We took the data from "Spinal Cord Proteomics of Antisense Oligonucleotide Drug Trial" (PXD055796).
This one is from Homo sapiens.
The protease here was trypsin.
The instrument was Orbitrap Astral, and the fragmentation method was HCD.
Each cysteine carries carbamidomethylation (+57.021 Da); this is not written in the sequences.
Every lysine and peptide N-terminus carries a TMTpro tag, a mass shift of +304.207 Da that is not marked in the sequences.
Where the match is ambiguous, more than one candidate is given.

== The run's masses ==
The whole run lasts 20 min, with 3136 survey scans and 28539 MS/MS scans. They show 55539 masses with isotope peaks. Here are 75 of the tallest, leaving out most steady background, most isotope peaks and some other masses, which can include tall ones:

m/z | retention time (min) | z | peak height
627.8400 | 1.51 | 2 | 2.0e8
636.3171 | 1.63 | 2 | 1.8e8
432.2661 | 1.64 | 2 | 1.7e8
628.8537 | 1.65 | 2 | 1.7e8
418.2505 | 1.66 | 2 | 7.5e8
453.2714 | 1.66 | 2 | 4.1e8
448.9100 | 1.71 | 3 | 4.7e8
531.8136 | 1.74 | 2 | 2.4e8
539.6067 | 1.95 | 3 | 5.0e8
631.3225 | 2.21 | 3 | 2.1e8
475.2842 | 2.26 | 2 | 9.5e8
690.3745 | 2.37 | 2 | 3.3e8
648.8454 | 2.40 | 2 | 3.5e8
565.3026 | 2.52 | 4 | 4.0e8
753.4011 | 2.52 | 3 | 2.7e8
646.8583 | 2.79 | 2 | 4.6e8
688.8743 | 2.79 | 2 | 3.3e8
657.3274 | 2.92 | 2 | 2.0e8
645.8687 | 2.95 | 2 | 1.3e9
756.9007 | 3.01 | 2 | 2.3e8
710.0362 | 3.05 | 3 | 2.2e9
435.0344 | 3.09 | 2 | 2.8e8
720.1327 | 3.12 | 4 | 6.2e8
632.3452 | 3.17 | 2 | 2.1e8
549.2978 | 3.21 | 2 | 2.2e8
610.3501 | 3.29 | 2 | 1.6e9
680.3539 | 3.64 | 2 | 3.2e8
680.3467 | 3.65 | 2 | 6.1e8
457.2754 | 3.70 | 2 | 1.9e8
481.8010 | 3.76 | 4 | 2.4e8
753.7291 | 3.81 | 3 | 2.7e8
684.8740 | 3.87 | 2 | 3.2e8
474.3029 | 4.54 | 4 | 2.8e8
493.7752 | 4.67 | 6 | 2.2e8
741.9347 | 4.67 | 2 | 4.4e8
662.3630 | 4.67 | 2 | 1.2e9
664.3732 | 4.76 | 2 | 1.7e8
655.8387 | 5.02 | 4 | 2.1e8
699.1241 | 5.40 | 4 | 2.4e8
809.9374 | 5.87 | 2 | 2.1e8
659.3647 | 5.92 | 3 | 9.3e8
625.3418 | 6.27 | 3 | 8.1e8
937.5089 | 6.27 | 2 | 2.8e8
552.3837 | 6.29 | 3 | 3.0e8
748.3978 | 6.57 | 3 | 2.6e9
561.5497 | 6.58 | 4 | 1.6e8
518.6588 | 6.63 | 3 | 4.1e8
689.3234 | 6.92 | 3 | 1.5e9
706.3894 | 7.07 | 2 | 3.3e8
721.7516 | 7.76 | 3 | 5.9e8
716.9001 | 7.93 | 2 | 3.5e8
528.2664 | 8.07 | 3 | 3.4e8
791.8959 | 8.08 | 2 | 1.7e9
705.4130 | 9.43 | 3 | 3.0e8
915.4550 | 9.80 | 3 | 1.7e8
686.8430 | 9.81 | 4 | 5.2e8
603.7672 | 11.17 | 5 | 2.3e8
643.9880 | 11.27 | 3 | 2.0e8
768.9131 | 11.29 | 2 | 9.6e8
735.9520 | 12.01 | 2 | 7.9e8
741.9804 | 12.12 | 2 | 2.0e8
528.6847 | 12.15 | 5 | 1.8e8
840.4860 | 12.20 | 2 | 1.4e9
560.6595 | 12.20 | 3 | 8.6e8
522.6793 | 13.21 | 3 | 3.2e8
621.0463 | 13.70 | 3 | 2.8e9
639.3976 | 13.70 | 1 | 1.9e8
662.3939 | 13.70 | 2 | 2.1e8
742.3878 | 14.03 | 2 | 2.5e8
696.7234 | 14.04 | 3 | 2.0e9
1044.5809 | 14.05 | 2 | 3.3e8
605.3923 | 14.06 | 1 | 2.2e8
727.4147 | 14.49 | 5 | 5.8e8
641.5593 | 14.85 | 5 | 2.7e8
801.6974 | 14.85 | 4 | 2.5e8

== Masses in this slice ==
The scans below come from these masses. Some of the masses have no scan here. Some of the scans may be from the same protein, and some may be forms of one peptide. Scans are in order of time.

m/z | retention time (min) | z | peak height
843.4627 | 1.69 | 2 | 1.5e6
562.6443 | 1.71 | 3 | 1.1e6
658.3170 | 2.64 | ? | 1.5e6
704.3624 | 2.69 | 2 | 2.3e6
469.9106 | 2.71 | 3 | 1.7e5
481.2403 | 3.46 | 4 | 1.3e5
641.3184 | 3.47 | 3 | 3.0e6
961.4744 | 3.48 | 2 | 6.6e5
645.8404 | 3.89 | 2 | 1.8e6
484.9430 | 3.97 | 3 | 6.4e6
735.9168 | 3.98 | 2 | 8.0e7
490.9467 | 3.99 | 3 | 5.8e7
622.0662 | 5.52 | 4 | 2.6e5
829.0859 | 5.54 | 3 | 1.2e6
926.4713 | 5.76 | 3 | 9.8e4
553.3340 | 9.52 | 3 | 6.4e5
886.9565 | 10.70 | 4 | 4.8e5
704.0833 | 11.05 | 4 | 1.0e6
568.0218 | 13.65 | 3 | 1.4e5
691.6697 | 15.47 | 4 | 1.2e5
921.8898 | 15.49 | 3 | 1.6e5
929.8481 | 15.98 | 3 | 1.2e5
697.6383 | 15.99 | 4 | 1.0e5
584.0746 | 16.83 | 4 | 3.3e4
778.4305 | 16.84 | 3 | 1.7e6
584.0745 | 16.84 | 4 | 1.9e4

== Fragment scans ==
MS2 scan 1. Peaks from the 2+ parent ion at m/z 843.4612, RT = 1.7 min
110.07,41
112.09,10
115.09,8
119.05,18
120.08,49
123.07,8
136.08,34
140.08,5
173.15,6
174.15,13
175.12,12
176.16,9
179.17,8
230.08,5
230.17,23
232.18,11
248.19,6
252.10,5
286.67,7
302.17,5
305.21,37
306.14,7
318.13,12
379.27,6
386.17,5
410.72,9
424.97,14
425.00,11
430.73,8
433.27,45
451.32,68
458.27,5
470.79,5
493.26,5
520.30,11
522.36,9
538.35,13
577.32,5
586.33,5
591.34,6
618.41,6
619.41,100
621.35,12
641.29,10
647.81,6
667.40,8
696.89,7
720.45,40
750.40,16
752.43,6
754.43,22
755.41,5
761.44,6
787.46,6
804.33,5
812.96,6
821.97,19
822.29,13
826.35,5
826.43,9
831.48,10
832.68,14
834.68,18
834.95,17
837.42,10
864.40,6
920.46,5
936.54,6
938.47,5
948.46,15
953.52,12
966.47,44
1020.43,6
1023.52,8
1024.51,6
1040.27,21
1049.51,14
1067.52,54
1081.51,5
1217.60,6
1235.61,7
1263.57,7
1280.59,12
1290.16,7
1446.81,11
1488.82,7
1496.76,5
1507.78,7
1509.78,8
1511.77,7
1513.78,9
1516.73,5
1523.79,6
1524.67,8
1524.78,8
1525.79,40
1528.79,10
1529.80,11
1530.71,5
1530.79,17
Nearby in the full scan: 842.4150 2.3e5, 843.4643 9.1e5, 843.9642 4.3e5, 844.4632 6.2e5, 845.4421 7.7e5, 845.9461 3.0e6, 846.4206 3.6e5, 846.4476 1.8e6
Rank 1: QSTESETPAK 99%
Source protein: GRB2-associated-binding protein 1 (GAB1, Q13480)
Peaks accounted for: tag ion 305.21; internal STE 318.13; b(1) 433.27; y(1) 451.32; b(2) 520.30; y(2) 522.36; y(3) 619.41; b(3) 621.35; y(4) 720.45; b(4) 750.40; y(5)-H2O 831.48; prec-NH3++ 834.95; b(5) 837.42; y(6) 936.54; a(6) 938.47; b(6)-H2O 948.46; b(6) 966.47; b(7)-H2O 1049.51; b(7) 1067.52; b(9)-H2O 1217.60; b(9) 1235.61

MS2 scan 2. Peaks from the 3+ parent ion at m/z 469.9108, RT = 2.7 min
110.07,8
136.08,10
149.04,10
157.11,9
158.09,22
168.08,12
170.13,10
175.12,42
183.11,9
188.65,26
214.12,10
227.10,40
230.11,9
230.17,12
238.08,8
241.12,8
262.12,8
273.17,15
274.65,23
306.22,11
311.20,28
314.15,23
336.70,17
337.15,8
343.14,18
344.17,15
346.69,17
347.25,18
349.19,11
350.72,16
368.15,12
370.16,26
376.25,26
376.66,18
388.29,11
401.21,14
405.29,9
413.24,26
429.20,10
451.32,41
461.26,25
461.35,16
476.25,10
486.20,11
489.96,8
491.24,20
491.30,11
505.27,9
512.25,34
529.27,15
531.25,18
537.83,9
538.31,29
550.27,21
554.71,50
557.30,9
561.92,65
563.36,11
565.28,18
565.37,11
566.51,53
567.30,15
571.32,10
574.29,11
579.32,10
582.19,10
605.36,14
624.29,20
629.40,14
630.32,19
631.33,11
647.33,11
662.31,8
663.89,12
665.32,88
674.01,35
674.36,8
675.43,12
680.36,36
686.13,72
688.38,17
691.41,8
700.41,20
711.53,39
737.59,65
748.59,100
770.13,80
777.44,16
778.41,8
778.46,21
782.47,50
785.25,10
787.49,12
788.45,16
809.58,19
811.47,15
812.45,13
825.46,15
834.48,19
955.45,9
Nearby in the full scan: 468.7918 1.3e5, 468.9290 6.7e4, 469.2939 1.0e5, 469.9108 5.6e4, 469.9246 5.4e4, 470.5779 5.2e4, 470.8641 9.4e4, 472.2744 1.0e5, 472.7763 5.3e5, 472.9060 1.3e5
Rank 1: MDNITQPER 90%
Source protein: Importin-11 (IPO11, Q9UI26)
Peaks accounted for: y(1)-H2O 157.11; y(1)-NH3 158.09; y(1) 175.12; y(3) 401.21; y(4)-NH3 512.25; y(4) 529.27; y(5) 630.32; b(3) 665.32; b(4) 778.41; y(8)-NH3 955.45

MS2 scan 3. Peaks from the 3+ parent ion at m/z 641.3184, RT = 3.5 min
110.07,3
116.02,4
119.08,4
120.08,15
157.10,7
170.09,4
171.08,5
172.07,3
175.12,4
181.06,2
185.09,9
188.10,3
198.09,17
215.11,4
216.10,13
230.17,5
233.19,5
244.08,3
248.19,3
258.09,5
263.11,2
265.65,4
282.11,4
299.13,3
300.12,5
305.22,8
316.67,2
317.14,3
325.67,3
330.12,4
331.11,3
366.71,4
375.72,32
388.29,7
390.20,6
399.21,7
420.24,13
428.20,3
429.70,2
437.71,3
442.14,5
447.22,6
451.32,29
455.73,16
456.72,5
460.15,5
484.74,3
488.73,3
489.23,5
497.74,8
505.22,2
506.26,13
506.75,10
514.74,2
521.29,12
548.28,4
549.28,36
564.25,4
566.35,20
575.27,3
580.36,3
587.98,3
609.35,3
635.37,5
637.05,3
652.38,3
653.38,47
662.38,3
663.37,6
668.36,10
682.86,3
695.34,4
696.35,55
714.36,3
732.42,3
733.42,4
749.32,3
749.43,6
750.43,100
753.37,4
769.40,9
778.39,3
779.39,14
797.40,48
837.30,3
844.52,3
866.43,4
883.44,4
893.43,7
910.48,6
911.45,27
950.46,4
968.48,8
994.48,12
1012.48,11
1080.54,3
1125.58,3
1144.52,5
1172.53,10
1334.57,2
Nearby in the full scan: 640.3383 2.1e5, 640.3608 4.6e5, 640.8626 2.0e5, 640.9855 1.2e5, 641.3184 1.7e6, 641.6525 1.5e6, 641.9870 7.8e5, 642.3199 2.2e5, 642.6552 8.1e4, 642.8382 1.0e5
Rank 1: DEFTNTCPSDK 99%
Source protein: Chloride intracellular channel protein 4 (CLIC4, Q9Y696)
Peaks accounted for: immonium F 120.08; internal PS-CO 157.10; internal PS 185.09; internal TN-CO 188.10; internal TN-H2O 198.09; internal TN 216.10; internal CP 258.09; internal PSD-H2O 282.11; internal TNT-H2O 299.13; internal PSD 300.12; tag ion 305.22; internal TNT 317.14; y(4)-H2O++ 366.71; y(4)++ 375.72; b(1) 420.24; y(5)-NH3++ 447.22; y(1) 451.32; y(5)++ 455.73; internal CPSD 460.15; y(6)-NH3++ 497.74; y(6)++ 506.26; a(2) 521.29; b(2) 549.28; y(2) 566.35; y(3)-H2O 635.37; y(3) 653.38; a(3) 668.36; b(3) 696.35; y(4)-H2O 732.42; y(4) 750.43; a(4) 769.40; b(4)-H2O 779.39; b(4) 797.40; a(5) 883.44; b(5)-H2O 893.43; b(5) 911.45; b(6)-H2O 994.48; b(6) 1012.48; a(7) 1144.52; b(7) 1172.53

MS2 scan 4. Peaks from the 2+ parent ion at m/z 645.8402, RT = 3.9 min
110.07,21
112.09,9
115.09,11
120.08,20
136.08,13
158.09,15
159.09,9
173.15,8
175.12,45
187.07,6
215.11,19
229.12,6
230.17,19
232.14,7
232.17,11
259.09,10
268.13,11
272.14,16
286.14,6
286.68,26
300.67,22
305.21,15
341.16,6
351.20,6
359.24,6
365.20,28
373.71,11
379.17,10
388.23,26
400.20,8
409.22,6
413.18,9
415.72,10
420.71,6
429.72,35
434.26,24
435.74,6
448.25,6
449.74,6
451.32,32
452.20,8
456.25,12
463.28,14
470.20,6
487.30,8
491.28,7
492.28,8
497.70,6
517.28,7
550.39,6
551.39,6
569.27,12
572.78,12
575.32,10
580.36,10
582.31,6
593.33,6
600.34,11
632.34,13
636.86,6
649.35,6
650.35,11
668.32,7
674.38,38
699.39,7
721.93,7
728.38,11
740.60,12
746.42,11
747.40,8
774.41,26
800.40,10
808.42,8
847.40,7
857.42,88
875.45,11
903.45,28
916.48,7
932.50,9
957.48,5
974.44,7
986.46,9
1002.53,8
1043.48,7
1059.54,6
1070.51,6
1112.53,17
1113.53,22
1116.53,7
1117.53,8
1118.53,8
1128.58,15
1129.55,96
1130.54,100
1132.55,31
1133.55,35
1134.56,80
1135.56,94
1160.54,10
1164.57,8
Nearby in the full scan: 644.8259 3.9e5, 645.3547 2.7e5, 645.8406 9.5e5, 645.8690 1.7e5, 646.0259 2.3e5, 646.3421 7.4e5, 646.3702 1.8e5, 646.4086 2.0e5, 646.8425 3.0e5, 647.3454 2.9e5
Rank 1: EGPWEVGGR 99%
Source protein: Junctional cadherin 5-associated protein (JCAD, Q9P266)
Peaks accounted for: immonium R-NH3 112.09; y(1)-NH3 158.09; immonium W 159.09; y(1) 175.12; y(2) 232.14; y(3)-NH3 272.14; tag ion 305.21; internal GPW 341.16; y(4) 388.23; internal PWE 413.18; y(8)-NH3++ 420.71; b(1) 434.26; a(2) 463.28; internal GPWE 470.20; b(2) 491.28; y(5) 517.28; internal PWEVG 569.27; b(4) 774.41; y(7) 800.40; y(8) 857.42; a(5) 875.45; b(5) 903.45; b(6) 1002.53; b(7) 1059.54

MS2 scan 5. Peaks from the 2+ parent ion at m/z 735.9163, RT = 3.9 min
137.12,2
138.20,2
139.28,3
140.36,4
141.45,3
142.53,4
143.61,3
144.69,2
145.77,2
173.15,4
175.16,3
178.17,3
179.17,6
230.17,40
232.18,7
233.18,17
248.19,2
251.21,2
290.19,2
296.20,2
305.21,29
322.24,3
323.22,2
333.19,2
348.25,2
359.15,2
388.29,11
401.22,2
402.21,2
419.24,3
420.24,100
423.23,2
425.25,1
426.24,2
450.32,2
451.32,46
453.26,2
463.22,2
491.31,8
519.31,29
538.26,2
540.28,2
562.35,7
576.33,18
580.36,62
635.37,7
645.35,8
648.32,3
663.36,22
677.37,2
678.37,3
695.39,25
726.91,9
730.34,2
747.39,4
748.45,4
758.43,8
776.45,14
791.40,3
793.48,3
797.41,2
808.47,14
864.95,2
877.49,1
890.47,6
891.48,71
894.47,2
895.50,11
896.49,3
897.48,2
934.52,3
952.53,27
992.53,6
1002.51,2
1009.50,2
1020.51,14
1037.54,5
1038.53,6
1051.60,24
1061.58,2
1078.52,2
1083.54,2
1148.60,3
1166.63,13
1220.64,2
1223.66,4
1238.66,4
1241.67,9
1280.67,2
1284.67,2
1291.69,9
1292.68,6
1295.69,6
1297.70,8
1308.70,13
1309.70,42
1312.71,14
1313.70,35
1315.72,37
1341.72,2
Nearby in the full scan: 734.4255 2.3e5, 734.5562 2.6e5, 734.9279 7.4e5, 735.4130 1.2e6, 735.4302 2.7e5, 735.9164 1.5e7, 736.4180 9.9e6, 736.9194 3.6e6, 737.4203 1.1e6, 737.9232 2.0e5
Rank 1: DVGSLDEK 99%
Source protein: Protein S100-A13 (S100A13, Q99584)
Peaks accounted for: tag ion 305.21; b(1) 420.24; y(1) 451.32; a(2) 491.31; b(2) 519.31; y(2)-H2O 562.35; b(3) 576.33; y(2) 580.36; a(4) 635.37; b(4)-H2O 645.35; b(4) 663.36; y(3)-H2O 677.37; y(3)-NH3 678.37; y(3) 695.39; prec-H2O++ 726.91; a(5) 748.45; b(5)-H2O 758.43; b(5) 776.45; y(4) 808.47; y(5)-H2O 877.49; b(6) 891.48; y(5) 895.50; y(6)-H2O 934.52; y(6) 952.53; a(7) 992.53; b(7)-H2O 1002.51; b(7) 1020.51; y(7) 1051.60

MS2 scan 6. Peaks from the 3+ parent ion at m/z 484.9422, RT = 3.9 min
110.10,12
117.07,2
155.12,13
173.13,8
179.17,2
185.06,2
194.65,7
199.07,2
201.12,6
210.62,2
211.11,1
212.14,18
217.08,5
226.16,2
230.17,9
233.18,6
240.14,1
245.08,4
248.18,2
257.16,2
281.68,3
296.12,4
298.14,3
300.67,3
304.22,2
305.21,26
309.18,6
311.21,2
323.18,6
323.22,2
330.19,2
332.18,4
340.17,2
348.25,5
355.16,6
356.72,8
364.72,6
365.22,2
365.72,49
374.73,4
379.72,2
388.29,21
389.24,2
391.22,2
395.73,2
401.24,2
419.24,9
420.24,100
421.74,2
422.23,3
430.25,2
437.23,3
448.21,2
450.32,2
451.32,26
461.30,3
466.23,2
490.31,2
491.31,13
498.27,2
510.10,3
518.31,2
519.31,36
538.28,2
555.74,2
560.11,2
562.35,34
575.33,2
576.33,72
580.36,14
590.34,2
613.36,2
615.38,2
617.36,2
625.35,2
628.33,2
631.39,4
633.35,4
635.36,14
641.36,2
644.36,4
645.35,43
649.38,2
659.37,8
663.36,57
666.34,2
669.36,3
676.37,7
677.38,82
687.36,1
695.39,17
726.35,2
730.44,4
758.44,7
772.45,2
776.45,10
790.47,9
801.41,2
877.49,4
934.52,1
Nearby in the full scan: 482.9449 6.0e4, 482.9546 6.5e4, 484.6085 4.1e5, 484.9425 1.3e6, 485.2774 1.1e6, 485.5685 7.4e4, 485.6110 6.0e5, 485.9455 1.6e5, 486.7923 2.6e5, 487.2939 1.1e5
Against scan 5, the neutral mass is about 18.01 Da lighter. The peaks in common include scan 5's b(1), b(2), b(3), b(4), b(5), y(1) and y(2). Shifted by that mass: scan 5's y(3) to 677.38, y(4) to 790.47, y(5) to 877.49, y(6) to 934.52.
Rank 1: DVGSLD[-18.0106]EK 90%
Source protein: Protein S100-A13 (S100A13, Q99584)
Peaks accounted for: internal SL-CO 173.13; internal SL 201.12; internal LD[-18.0106] 211.11; y(1)++ 226.16; y(2)-H2O++ 281.68; internal SLD[-18.0106] 298.14; tag ion 305.21; y(3)-H2O++ 330.19; internal GSLD[-18.0106] 355.16; y(4)++ 395.73; b(1) 420.24; y(1) 451.32; a(2) 491.31; b(2) 519.31; y(2)-H2O 562.35; b(3) 576.33; y(2) 580.36; a(4) 635.36; b(4)-H2O 645.35; y(3)-H2O 659.37; b(4) 663.36; y(3) 677.38; b(5)-H2O 758.44; y(4)-H2O 772.45; b(5) 776.45; y(4) 790.47; y(5) 877.49; y(6) 934.52

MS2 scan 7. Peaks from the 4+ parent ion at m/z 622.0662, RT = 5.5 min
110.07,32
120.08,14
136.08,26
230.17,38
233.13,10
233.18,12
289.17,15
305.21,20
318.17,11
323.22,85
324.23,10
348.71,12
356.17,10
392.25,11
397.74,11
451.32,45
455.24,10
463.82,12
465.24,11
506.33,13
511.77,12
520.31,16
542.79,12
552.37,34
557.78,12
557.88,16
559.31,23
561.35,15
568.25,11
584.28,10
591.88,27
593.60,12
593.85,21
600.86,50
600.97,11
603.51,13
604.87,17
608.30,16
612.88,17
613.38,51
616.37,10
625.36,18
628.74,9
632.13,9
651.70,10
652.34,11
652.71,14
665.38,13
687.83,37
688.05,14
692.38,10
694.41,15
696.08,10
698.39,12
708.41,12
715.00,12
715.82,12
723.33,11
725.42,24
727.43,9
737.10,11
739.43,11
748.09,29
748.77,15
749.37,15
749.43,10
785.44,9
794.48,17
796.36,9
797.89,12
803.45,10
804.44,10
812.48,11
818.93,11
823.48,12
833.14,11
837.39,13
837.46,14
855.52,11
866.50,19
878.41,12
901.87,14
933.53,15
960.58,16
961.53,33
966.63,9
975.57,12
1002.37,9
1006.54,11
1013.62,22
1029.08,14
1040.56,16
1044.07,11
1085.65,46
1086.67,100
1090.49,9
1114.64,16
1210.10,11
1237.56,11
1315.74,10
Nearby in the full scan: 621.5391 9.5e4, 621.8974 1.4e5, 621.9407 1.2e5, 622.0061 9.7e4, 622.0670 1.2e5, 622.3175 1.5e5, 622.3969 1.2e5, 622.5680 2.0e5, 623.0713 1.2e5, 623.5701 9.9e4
Rank 1: SQN[+0.9840]GGEPDFHAVEPYTK 98%
Source protein: Signal transducer and activator of transcription 1-alpha/beta (STAT1, P42224)
Peaks accounted for: immonium H 110.07; immonium F 120.08; immonium Y 136.08; tag ion 305.21; b(1) 392.25; y(4)-H2O++ 397.74; y(1) 451.32; b(2) 520.31; y(2) 552.37; y(9)++ 698.39; b(11)++ 723.33; b(5) 749.37; y(4)-H2O 794.48; y(4) 812.48; b(13)++ 837.39; b(6) 878.41; b(8) 1090.49; b(9) 1237.56

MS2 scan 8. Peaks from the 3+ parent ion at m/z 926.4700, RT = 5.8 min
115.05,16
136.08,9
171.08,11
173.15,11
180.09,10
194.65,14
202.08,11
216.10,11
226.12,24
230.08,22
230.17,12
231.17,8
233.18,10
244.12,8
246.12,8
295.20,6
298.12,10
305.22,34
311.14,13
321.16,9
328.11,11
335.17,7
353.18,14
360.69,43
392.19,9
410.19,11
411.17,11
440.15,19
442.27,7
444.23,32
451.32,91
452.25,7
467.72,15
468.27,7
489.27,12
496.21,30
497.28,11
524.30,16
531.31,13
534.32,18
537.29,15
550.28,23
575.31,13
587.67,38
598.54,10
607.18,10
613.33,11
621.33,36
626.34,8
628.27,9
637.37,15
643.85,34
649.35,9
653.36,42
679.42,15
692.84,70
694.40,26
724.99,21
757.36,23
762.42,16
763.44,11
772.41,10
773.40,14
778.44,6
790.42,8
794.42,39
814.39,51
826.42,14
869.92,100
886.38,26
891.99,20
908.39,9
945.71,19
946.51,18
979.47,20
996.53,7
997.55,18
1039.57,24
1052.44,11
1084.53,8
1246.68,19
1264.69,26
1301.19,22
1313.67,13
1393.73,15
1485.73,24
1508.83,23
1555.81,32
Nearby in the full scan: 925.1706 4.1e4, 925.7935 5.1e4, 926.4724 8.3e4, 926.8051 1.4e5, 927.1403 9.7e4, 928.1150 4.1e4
Rank 1: YGQHPPDAVDEPQMLTNEK 99%
Source protein: DNA (cytosine-5)-methyltransferase 1 (DNMT1, P26358)
Peaks accounted for: immonium Y 136.08; b(5)++ 444.23; y(1) 451.32; b(1) 468.27; b(7)++ 550.28; y(7)-H2O++ 575.31; b(3) 653.36; b(10)++ 692.84; y(3) 694.40; b(11)++ 757.36; a(4) 762.42; b(4)-H2O 772.41; b(4) 790.42; b(13)++ 869.92; y(6) 1039.57; y(8)-H2O 1246.68; y(8) 1264.69; y(9) 1393.73

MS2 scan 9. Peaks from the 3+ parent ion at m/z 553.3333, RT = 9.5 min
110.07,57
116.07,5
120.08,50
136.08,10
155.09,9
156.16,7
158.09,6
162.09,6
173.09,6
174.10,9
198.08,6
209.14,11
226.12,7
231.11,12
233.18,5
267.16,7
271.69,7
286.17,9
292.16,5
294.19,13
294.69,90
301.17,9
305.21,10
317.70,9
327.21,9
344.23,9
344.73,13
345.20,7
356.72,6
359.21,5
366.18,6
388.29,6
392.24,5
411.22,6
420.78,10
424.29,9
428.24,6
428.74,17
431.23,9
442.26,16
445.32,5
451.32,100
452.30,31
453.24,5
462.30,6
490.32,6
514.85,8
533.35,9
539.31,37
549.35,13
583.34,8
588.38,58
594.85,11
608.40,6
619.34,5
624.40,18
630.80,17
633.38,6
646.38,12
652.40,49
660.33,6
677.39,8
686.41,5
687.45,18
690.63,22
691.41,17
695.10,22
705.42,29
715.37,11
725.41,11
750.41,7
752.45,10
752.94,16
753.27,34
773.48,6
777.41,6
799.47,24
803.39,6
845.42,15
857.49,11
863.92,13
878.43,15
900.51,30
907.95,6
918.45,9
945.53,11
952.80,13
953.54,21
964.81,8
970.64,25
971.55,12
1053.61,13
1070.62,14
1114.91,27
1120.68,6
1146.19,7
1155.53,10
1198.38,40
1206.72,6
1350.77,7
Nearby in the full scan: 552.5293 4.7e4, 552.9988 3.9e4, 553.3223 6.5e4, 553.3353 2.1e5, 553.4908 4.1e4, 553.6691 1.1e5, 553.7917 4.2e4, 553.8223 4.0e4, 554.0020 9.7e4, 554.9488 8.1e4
Rank 1: FSLFTAVHK 99%
Source protein: GMP reductase 2 (GMPR2, Q9P2T1)
Peaks accounted for: immonium H 110.07; immonium F 120.08; internal TA 173.09; y(2)++ 294.69; tag ion 305.21; y(3)++ 344.23; a(1) 424.29; y(1) 451.32; b(2) 539.31; y(2) 588.38; y(8)-H2O++ 594.85; a(3) 624.40; b(3) 652.40; y(3) 687.45; b(4) 799.47; b(5) 900.51; b(6)-H2O 953.54; b(6) 971.55; b(7) 1070.62; y(8) 1206.72

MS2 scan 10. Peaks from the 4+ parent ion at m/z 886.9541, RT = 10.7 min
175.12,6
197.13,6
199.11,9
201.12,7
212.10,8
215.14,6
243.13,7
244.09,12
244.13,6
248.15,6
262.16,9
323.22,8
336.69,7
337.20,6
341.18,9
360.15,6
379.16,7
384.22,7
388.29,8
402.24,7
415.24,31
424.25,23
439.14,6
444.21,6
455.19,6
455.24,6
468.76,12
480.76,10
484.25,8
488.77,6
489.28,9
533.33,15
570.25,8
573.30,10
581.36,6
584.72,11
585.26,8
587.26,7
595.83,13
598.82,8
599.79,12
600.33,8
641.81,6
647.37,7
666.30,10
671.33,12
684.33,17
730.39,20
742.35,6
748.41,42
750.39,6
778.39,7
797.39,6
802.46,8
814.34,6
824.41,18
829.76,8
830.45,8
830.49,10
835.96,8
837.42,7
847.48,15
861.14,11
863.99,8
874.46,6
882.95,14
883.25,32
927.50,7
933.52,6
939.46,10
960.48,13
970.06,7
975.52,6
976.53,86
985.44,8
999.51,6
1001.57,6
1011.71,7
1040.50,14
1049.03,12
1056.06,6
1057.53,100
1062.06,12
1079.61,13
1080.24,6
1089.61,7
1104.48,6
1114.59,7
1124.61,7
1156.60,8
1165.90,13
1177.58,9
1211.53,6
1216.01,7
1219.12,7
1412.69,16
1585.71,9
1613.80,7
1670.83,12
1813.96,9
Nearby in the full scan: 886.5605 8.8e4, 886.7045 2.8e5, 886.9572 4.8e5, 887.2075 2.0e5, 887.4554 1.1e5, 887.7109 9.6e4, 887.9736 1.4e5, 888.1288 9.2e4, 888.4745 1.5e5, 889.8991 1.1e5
Rank 1: IDNTVEITPTSN[+0.9840]GQVGTLGDAVPTEQLQGER 65% or IDNTVEITPTSNGQVGTLGDAVPTEQLQGER via the M+1 peak 25%
Source protein: Solute carrier family 22 member 17 (SLC22A17, Q8WUG5)
Peaks accounted for under the best match: y(1) 175.12; internal GDA 244.09; internal NTVE 444.21; b(2) 533.33; b(3) 647.37; y(6) 730.39; b(4) 748.41; b(5)-NH3 830.45; b(5) 847.48; y(8) 960.48; b(6) 976.53; y(9)-NH3 1040.50; y(9) 1057.53; b(7) 1089.61; y(10) 1156.60; y(15) 1613.80; y(16) 1670.83

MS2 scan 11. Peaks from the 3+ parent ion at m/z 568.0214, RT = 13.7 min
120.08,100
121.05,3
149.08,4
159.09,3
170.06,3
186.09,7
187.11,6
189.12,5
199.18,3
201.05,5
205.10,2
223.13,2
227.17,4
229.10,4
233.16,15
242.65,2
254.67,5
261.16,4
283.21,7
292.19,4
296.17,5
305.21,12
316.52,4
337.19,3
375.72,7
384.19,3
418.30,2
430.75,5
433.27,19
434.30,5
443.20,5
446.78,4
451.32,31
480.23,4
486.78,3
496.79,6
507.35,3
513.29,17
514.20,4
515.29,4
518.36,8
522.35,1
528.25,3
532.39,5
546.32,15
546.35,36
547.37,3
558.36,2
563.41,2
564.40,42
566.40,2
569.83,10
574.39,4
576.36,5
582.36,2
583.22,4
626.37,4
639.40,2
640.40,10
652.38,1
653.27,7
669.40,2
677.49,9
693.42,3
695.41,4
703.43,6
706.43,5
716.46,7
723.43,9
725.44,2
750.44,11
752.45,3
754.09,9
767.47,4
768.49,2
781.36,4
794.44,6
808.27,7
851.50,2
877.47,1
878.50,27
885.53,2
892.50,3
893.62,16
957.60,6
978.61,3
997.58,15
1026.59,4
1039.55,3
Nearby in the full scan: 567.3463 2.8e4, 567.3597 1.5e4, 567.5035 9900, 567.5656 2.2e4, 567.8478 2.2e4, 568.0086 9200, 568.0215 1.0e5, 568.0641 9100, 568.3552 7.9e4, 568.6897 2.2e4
Rank 1: QLFGQFLLK 99%
Source protein: Junctional cadherin 5-associated protein (JCAD, Q9P266)
Peaks accounted for: immonium F 120.08; internal GQ 186.09; internal LL-CO 199.18; internal FG 205.10; internal LL 227.17; internal LF-CO 233.16; internal LF 261.16; tag ion 305.21; b(1) 433.27; y(1)-NH3 434.30; y(1) 451.32; a(2) 518.36; b(2) 546.35; y(2) 564.40; y(3) 677.49; b(3) 693.42; b(4) 750.44; b(5) 878.50

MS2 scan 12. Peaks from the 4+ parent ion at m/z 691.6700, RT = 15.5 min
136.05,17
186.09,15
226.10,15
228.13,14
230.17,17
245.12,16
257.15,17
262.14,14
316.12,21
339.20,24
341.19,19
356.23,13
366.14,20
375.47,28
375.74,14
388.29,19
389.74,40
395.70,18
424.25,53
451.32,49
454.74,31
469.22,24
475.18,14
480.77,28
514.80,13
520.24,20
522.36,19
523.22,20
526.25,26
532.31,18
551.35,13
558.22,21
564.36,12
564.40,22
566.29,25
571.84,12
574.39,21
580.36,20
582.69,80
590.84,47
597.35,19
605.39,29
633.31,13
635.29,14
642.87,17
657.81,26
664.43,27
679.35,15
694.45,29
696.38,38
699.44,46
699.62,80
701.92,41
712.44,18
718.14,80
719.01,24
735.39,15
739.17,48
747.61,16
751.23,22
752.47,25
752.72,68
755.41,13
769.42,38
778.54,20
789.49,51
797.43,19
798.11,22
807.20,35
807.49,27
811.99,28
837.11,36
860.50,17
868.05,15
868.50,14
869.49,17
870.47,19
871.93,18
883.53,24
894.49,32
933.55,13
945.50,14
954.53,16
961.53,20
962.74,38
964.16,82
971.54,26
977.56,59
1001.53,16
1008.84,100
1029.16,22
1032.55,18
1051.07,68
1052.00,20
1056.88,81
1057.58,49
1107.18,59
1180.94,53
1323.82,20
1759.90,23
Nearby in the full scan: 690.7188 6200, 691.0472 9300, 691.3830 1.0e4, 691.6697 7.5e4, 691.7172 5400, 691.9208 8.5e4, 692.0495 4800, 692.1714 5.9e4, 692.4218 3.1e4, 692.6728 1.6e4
Rank 1: FVLNSNITNIPQIQVTLLK 90%
Source protein: Dual E2 ubiquitin-conjugating enzyme/E3 ubiquitin-protein ligase BIRC6 (BIRC6, Q9NR09)
Peaks accounted for: y(1) 451.32; b(2) 551.35; y(2) 564.40; b(3) 664.43; y(4) 778.54; b(6)-H2O 961.53; y(17)++ 1107.18

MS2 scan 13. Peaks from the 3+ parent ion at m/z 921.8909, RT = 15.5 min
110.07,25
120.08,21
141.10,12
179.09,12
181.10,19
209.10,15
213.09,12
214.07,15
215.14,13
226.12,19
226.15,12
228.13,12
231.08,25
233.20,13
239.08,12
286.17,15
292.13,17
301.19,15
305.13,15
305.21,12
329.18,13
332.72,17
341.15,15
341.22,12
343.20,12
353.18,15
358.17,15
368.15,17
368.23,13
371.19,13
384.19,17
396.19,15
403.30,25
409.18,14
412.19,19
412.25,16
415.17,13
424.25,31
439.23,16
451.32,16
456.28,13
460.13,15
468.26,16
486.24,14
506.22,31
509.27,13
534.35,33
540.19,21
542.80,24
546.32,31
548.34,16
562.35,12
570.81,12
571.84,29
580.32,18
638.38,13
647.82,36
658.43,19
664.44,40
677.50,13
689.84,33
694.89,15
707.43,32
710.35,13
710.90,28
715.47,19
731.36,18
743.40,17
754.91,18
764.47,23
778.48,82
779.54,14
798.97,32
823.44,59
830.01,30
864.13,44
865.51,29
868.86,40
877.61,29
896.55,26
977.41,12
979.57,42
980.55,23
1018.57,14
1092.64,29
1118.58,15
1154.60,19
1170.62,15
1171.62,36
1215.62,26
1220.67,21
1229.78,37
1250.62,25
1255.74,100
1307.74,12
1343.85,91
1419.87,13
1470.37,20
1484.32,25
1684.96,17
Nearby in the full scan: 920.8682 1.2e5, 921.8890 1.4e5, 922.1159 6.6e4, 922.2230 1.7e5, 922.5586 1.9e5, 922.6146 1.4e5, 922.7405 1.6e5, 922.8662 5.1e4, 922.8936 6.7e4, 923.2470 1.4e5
Rank 1: FVLNSNITNIPQIQVTLLK 99%
Source protein: Dual E2 ubiquitin-conjugating enzyme/E3 ubiquitin-protein ligase BIRC6 (BIRC6, Q9NR09)
Peaks accounted for: immonium F 120.08; y(1) 451.32; b(3) 664.44; y(3) 677.50; b(4) 778.48; b(5) 865.51; y(5) 877.61; b(6) 979.57; b(7) 1092.64; y(8)-NH3 1229.78; b(9) 1307.74; y(9) 1343.85

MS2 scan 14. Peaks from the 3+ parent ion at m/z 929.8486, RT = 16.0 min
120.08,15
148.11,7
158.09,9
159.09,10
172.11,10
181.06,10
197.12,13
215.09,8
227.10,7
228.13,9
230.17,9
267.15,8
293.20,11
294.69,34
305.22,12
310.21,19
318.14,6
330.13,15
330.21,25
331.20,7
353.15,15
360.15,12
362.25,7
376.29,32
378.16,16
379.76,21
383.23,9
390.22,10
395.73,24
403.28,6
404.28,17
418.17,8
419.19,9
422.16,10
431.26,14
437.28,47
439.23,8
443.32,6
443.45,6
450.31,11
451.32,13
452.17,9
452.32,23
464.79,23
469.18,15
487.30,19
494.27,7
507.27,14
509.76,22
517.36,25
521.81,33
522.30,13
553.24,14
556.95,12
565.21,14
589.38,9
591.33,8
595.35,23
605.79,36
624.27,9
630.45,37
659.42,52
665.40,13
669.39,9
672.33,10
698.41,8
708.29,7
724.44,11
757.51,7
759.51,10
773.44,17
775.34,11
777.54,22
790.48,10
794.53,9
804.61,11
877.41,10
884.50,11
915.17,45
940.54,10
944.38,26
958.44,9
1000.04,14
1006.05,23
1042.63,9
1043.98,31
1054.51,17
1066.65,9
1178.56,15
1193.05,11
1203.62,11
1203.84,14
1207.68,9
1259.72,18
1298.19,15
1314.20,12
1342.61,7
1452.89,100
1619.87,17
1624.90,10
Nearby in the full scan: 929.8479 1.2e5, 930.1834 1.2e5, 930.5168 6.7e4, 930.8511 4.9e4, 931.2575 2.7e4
Rank 1: VLLQNTSFFSSLLNEMAHK 99%
Source protein: Importin-11 (IPO11, Q9UI26)
Peaks accounted for: immonium F 120.08; y(2)++ 294.69; tag ion 305.22; y(3)++ 330.21; a(1) 376.29; y(4)++ 395.73; b(1) 404.28; y(1) 451.32; internal EMAH 469.18; b(2) 517.36; b(3) 630.45; y(3) 659.42; y(4)-NH3 773.44; b(7)-H2O 1042.63; b(8) 1207.68; y(8) 1259.72; b(12)-NH3 1624.90

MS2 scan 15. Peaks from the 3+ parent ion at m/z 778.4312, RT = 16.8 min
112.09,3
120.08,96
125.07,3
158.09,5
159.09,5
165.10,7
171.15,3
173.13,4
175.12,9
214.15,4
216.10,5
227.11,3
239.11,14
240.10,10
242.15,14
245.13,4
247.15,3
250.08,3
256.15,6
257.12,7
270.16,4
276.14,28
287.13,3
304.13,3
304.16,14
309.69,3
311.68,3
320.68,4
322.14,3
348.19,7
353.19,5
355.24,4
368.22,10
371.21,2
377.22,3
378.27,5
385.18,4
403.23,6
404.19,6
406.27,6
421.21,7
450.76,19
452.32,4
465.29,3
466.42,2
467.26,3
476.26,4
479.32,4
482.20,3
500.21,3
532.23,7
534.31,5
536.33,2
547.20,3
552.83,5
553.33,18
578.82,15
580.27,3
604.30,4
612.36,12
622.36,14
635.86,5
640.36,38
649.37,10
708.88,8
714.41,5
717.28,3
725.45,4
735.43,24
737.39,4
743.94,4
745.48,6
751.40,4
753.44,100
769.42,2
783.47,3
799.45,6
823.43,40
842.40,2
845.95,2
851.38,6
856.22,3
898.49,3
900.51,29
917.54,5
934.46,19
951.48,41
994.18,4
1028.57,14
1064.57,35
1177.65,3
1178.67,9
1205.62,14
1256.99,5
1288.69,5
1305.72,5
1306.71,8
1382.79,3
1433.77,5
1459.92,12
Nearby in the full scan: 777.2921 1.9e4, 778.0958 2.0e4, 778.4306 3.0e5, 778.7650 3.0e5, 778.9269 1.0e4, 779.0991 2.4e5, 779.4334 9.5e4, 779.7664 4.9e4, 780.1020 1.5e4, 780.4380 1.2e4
Rank 1: TFSLFQQLIQSSFVVER 99%
Source protein: Signal transducer and activator of transcription 1-alpha/beta (STAT1, P42224)
Peaks accounted for: immonium R-NH3 112.09; immonium F 120.08; y(1)-NH3 158.09; y(1) 175.12; internal QL-CO 214.15; internal QS 216.10; internal QL 242.15; internal FV 247.15; internal QQ 257.12; internal FQ 276.14; y(2)-NH3 287.13; y(2) 304.16; internal FSL 348.19; internal QLI 355.24; a(1) 378.27; y(3) 403.23; internal FQQ 404.19; internal SSFV 421.21; b(2) 553.33; a(3) 612.36; b(3)-H2O 622.36; b(3) 640.36; y(5) 649.37; y(12)-NH3++ 708.88; a(4) 725.45; b(4)-H2O 735.43; b(4) 753.44; y(7) 823.43; b(5) 900.51; y(8)-NH3 934.46; y(8) 951.48; b(6) 1028.57; y(9) 1064.57; y(10) 1177.65; y(11)-NH3 1288.69; y(11) 1305.72; b(9) 1382.79; y(12) 1433.77

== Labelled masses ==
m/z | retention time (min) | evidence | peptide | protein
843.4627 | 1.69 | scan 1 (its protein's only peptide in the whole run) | QSTESETPAK | GAB1 (rests on one peptide)
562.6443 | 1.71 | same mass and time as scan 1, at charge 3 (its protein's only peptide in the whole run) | QSTESETPAK | GAB1 (rests on one peptide)
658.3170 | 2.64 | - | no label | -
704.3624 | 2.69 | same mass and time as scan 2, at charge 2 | MDNITQPER | IPO11
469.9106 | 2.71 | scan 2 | MDNITQPER | IPO11
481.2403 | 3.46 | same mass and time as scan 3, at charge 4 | DEFTNTCPSDK | CLIC4
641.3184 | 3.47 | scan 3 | DEFTNTCPSDK | CLIC4
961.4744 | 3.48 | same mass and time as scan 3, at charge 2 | DEFTNTCPSDK | CLIC4
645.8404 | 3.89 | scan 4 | EGPWEVGGR | JCAD
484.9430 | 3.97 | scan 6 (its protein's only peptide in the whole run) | DVGSLD[-18.0106]EK | S100A13 (rests on one peptide)
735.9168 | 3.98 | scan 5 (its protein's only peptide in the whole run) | DVGSLDEK | S100A13 (rests on one peptide)
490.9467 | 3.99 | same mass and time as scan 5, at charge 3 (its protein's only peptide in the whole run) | DVGSLDEK | S100A13 (rests on one peptide)
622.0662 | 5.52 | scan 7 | SQN[+0.9840]GGEPDFHAVEPYTK | STAT1
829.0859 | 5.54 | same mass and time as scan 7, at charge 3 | SQN[+0.9840]GGEPDFHAVEPYTK | STAT1
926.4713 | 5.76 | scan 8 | YGQHPPDAVDEPQMLTNEK | DNMT1
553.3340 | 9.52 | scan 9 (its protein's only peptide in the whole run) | FSLFTAVHK | GMPR2 (rests on one peptide)
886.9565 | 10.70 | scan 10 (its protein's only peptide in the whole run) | IDNTVEITPTSN[+0.9840]GQVGTLGDAVPTEQLQGER (uncertain) | SLC22A17 (rests on one peptide)
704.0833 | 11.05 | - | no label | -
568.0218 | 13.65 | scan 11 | QLFGQFLLK | JCAD
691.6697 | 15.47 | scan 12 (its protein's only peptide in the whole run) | FVLNSNITNIPQIQVTLLK | BIRC6 (rests on one peptide)
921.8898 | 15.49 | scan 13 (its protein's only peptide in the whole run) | FVLNSNITNIPQIQVTLLK | BIRC6 (rests on one peptide)
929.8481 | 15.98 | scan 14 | VLLQNTSFFSSLLNEMAHK | IPO11
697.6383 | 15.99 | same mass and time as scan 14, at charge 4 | VLLQNTSFFSSLLNEMAHK | IPO11
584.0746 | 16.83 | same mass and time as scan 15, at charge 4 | TFSLFQQLIQSSFVVER | STAT1
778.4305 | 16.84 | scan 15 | TFSLFQQLIQSSFVVER | STAT1
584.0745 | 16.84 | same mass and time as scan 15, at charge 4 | TFSLFQQLIQSSFVVER | STAT1

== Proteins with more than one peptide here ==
- Scans 2 and 14: 2 peptides of Importin-11 (IPO11, Q9UI26). These scans cover residues 798-816 and 836-844 of its 975 residues.
- Scans 4 and 11: 2 peptides of Junctional cadherin 5-associated protein (JCAD, Q9P266). These scans cover residues 151-159 and 814-822 of its 1359 residues.
- Scans 7 and 15: 2 peptides of Signal transducer and activator of transcription 1-alpha/beta (STAT1, P42224). These scans cover residues 305-321 and 620-636 of its 750 residues.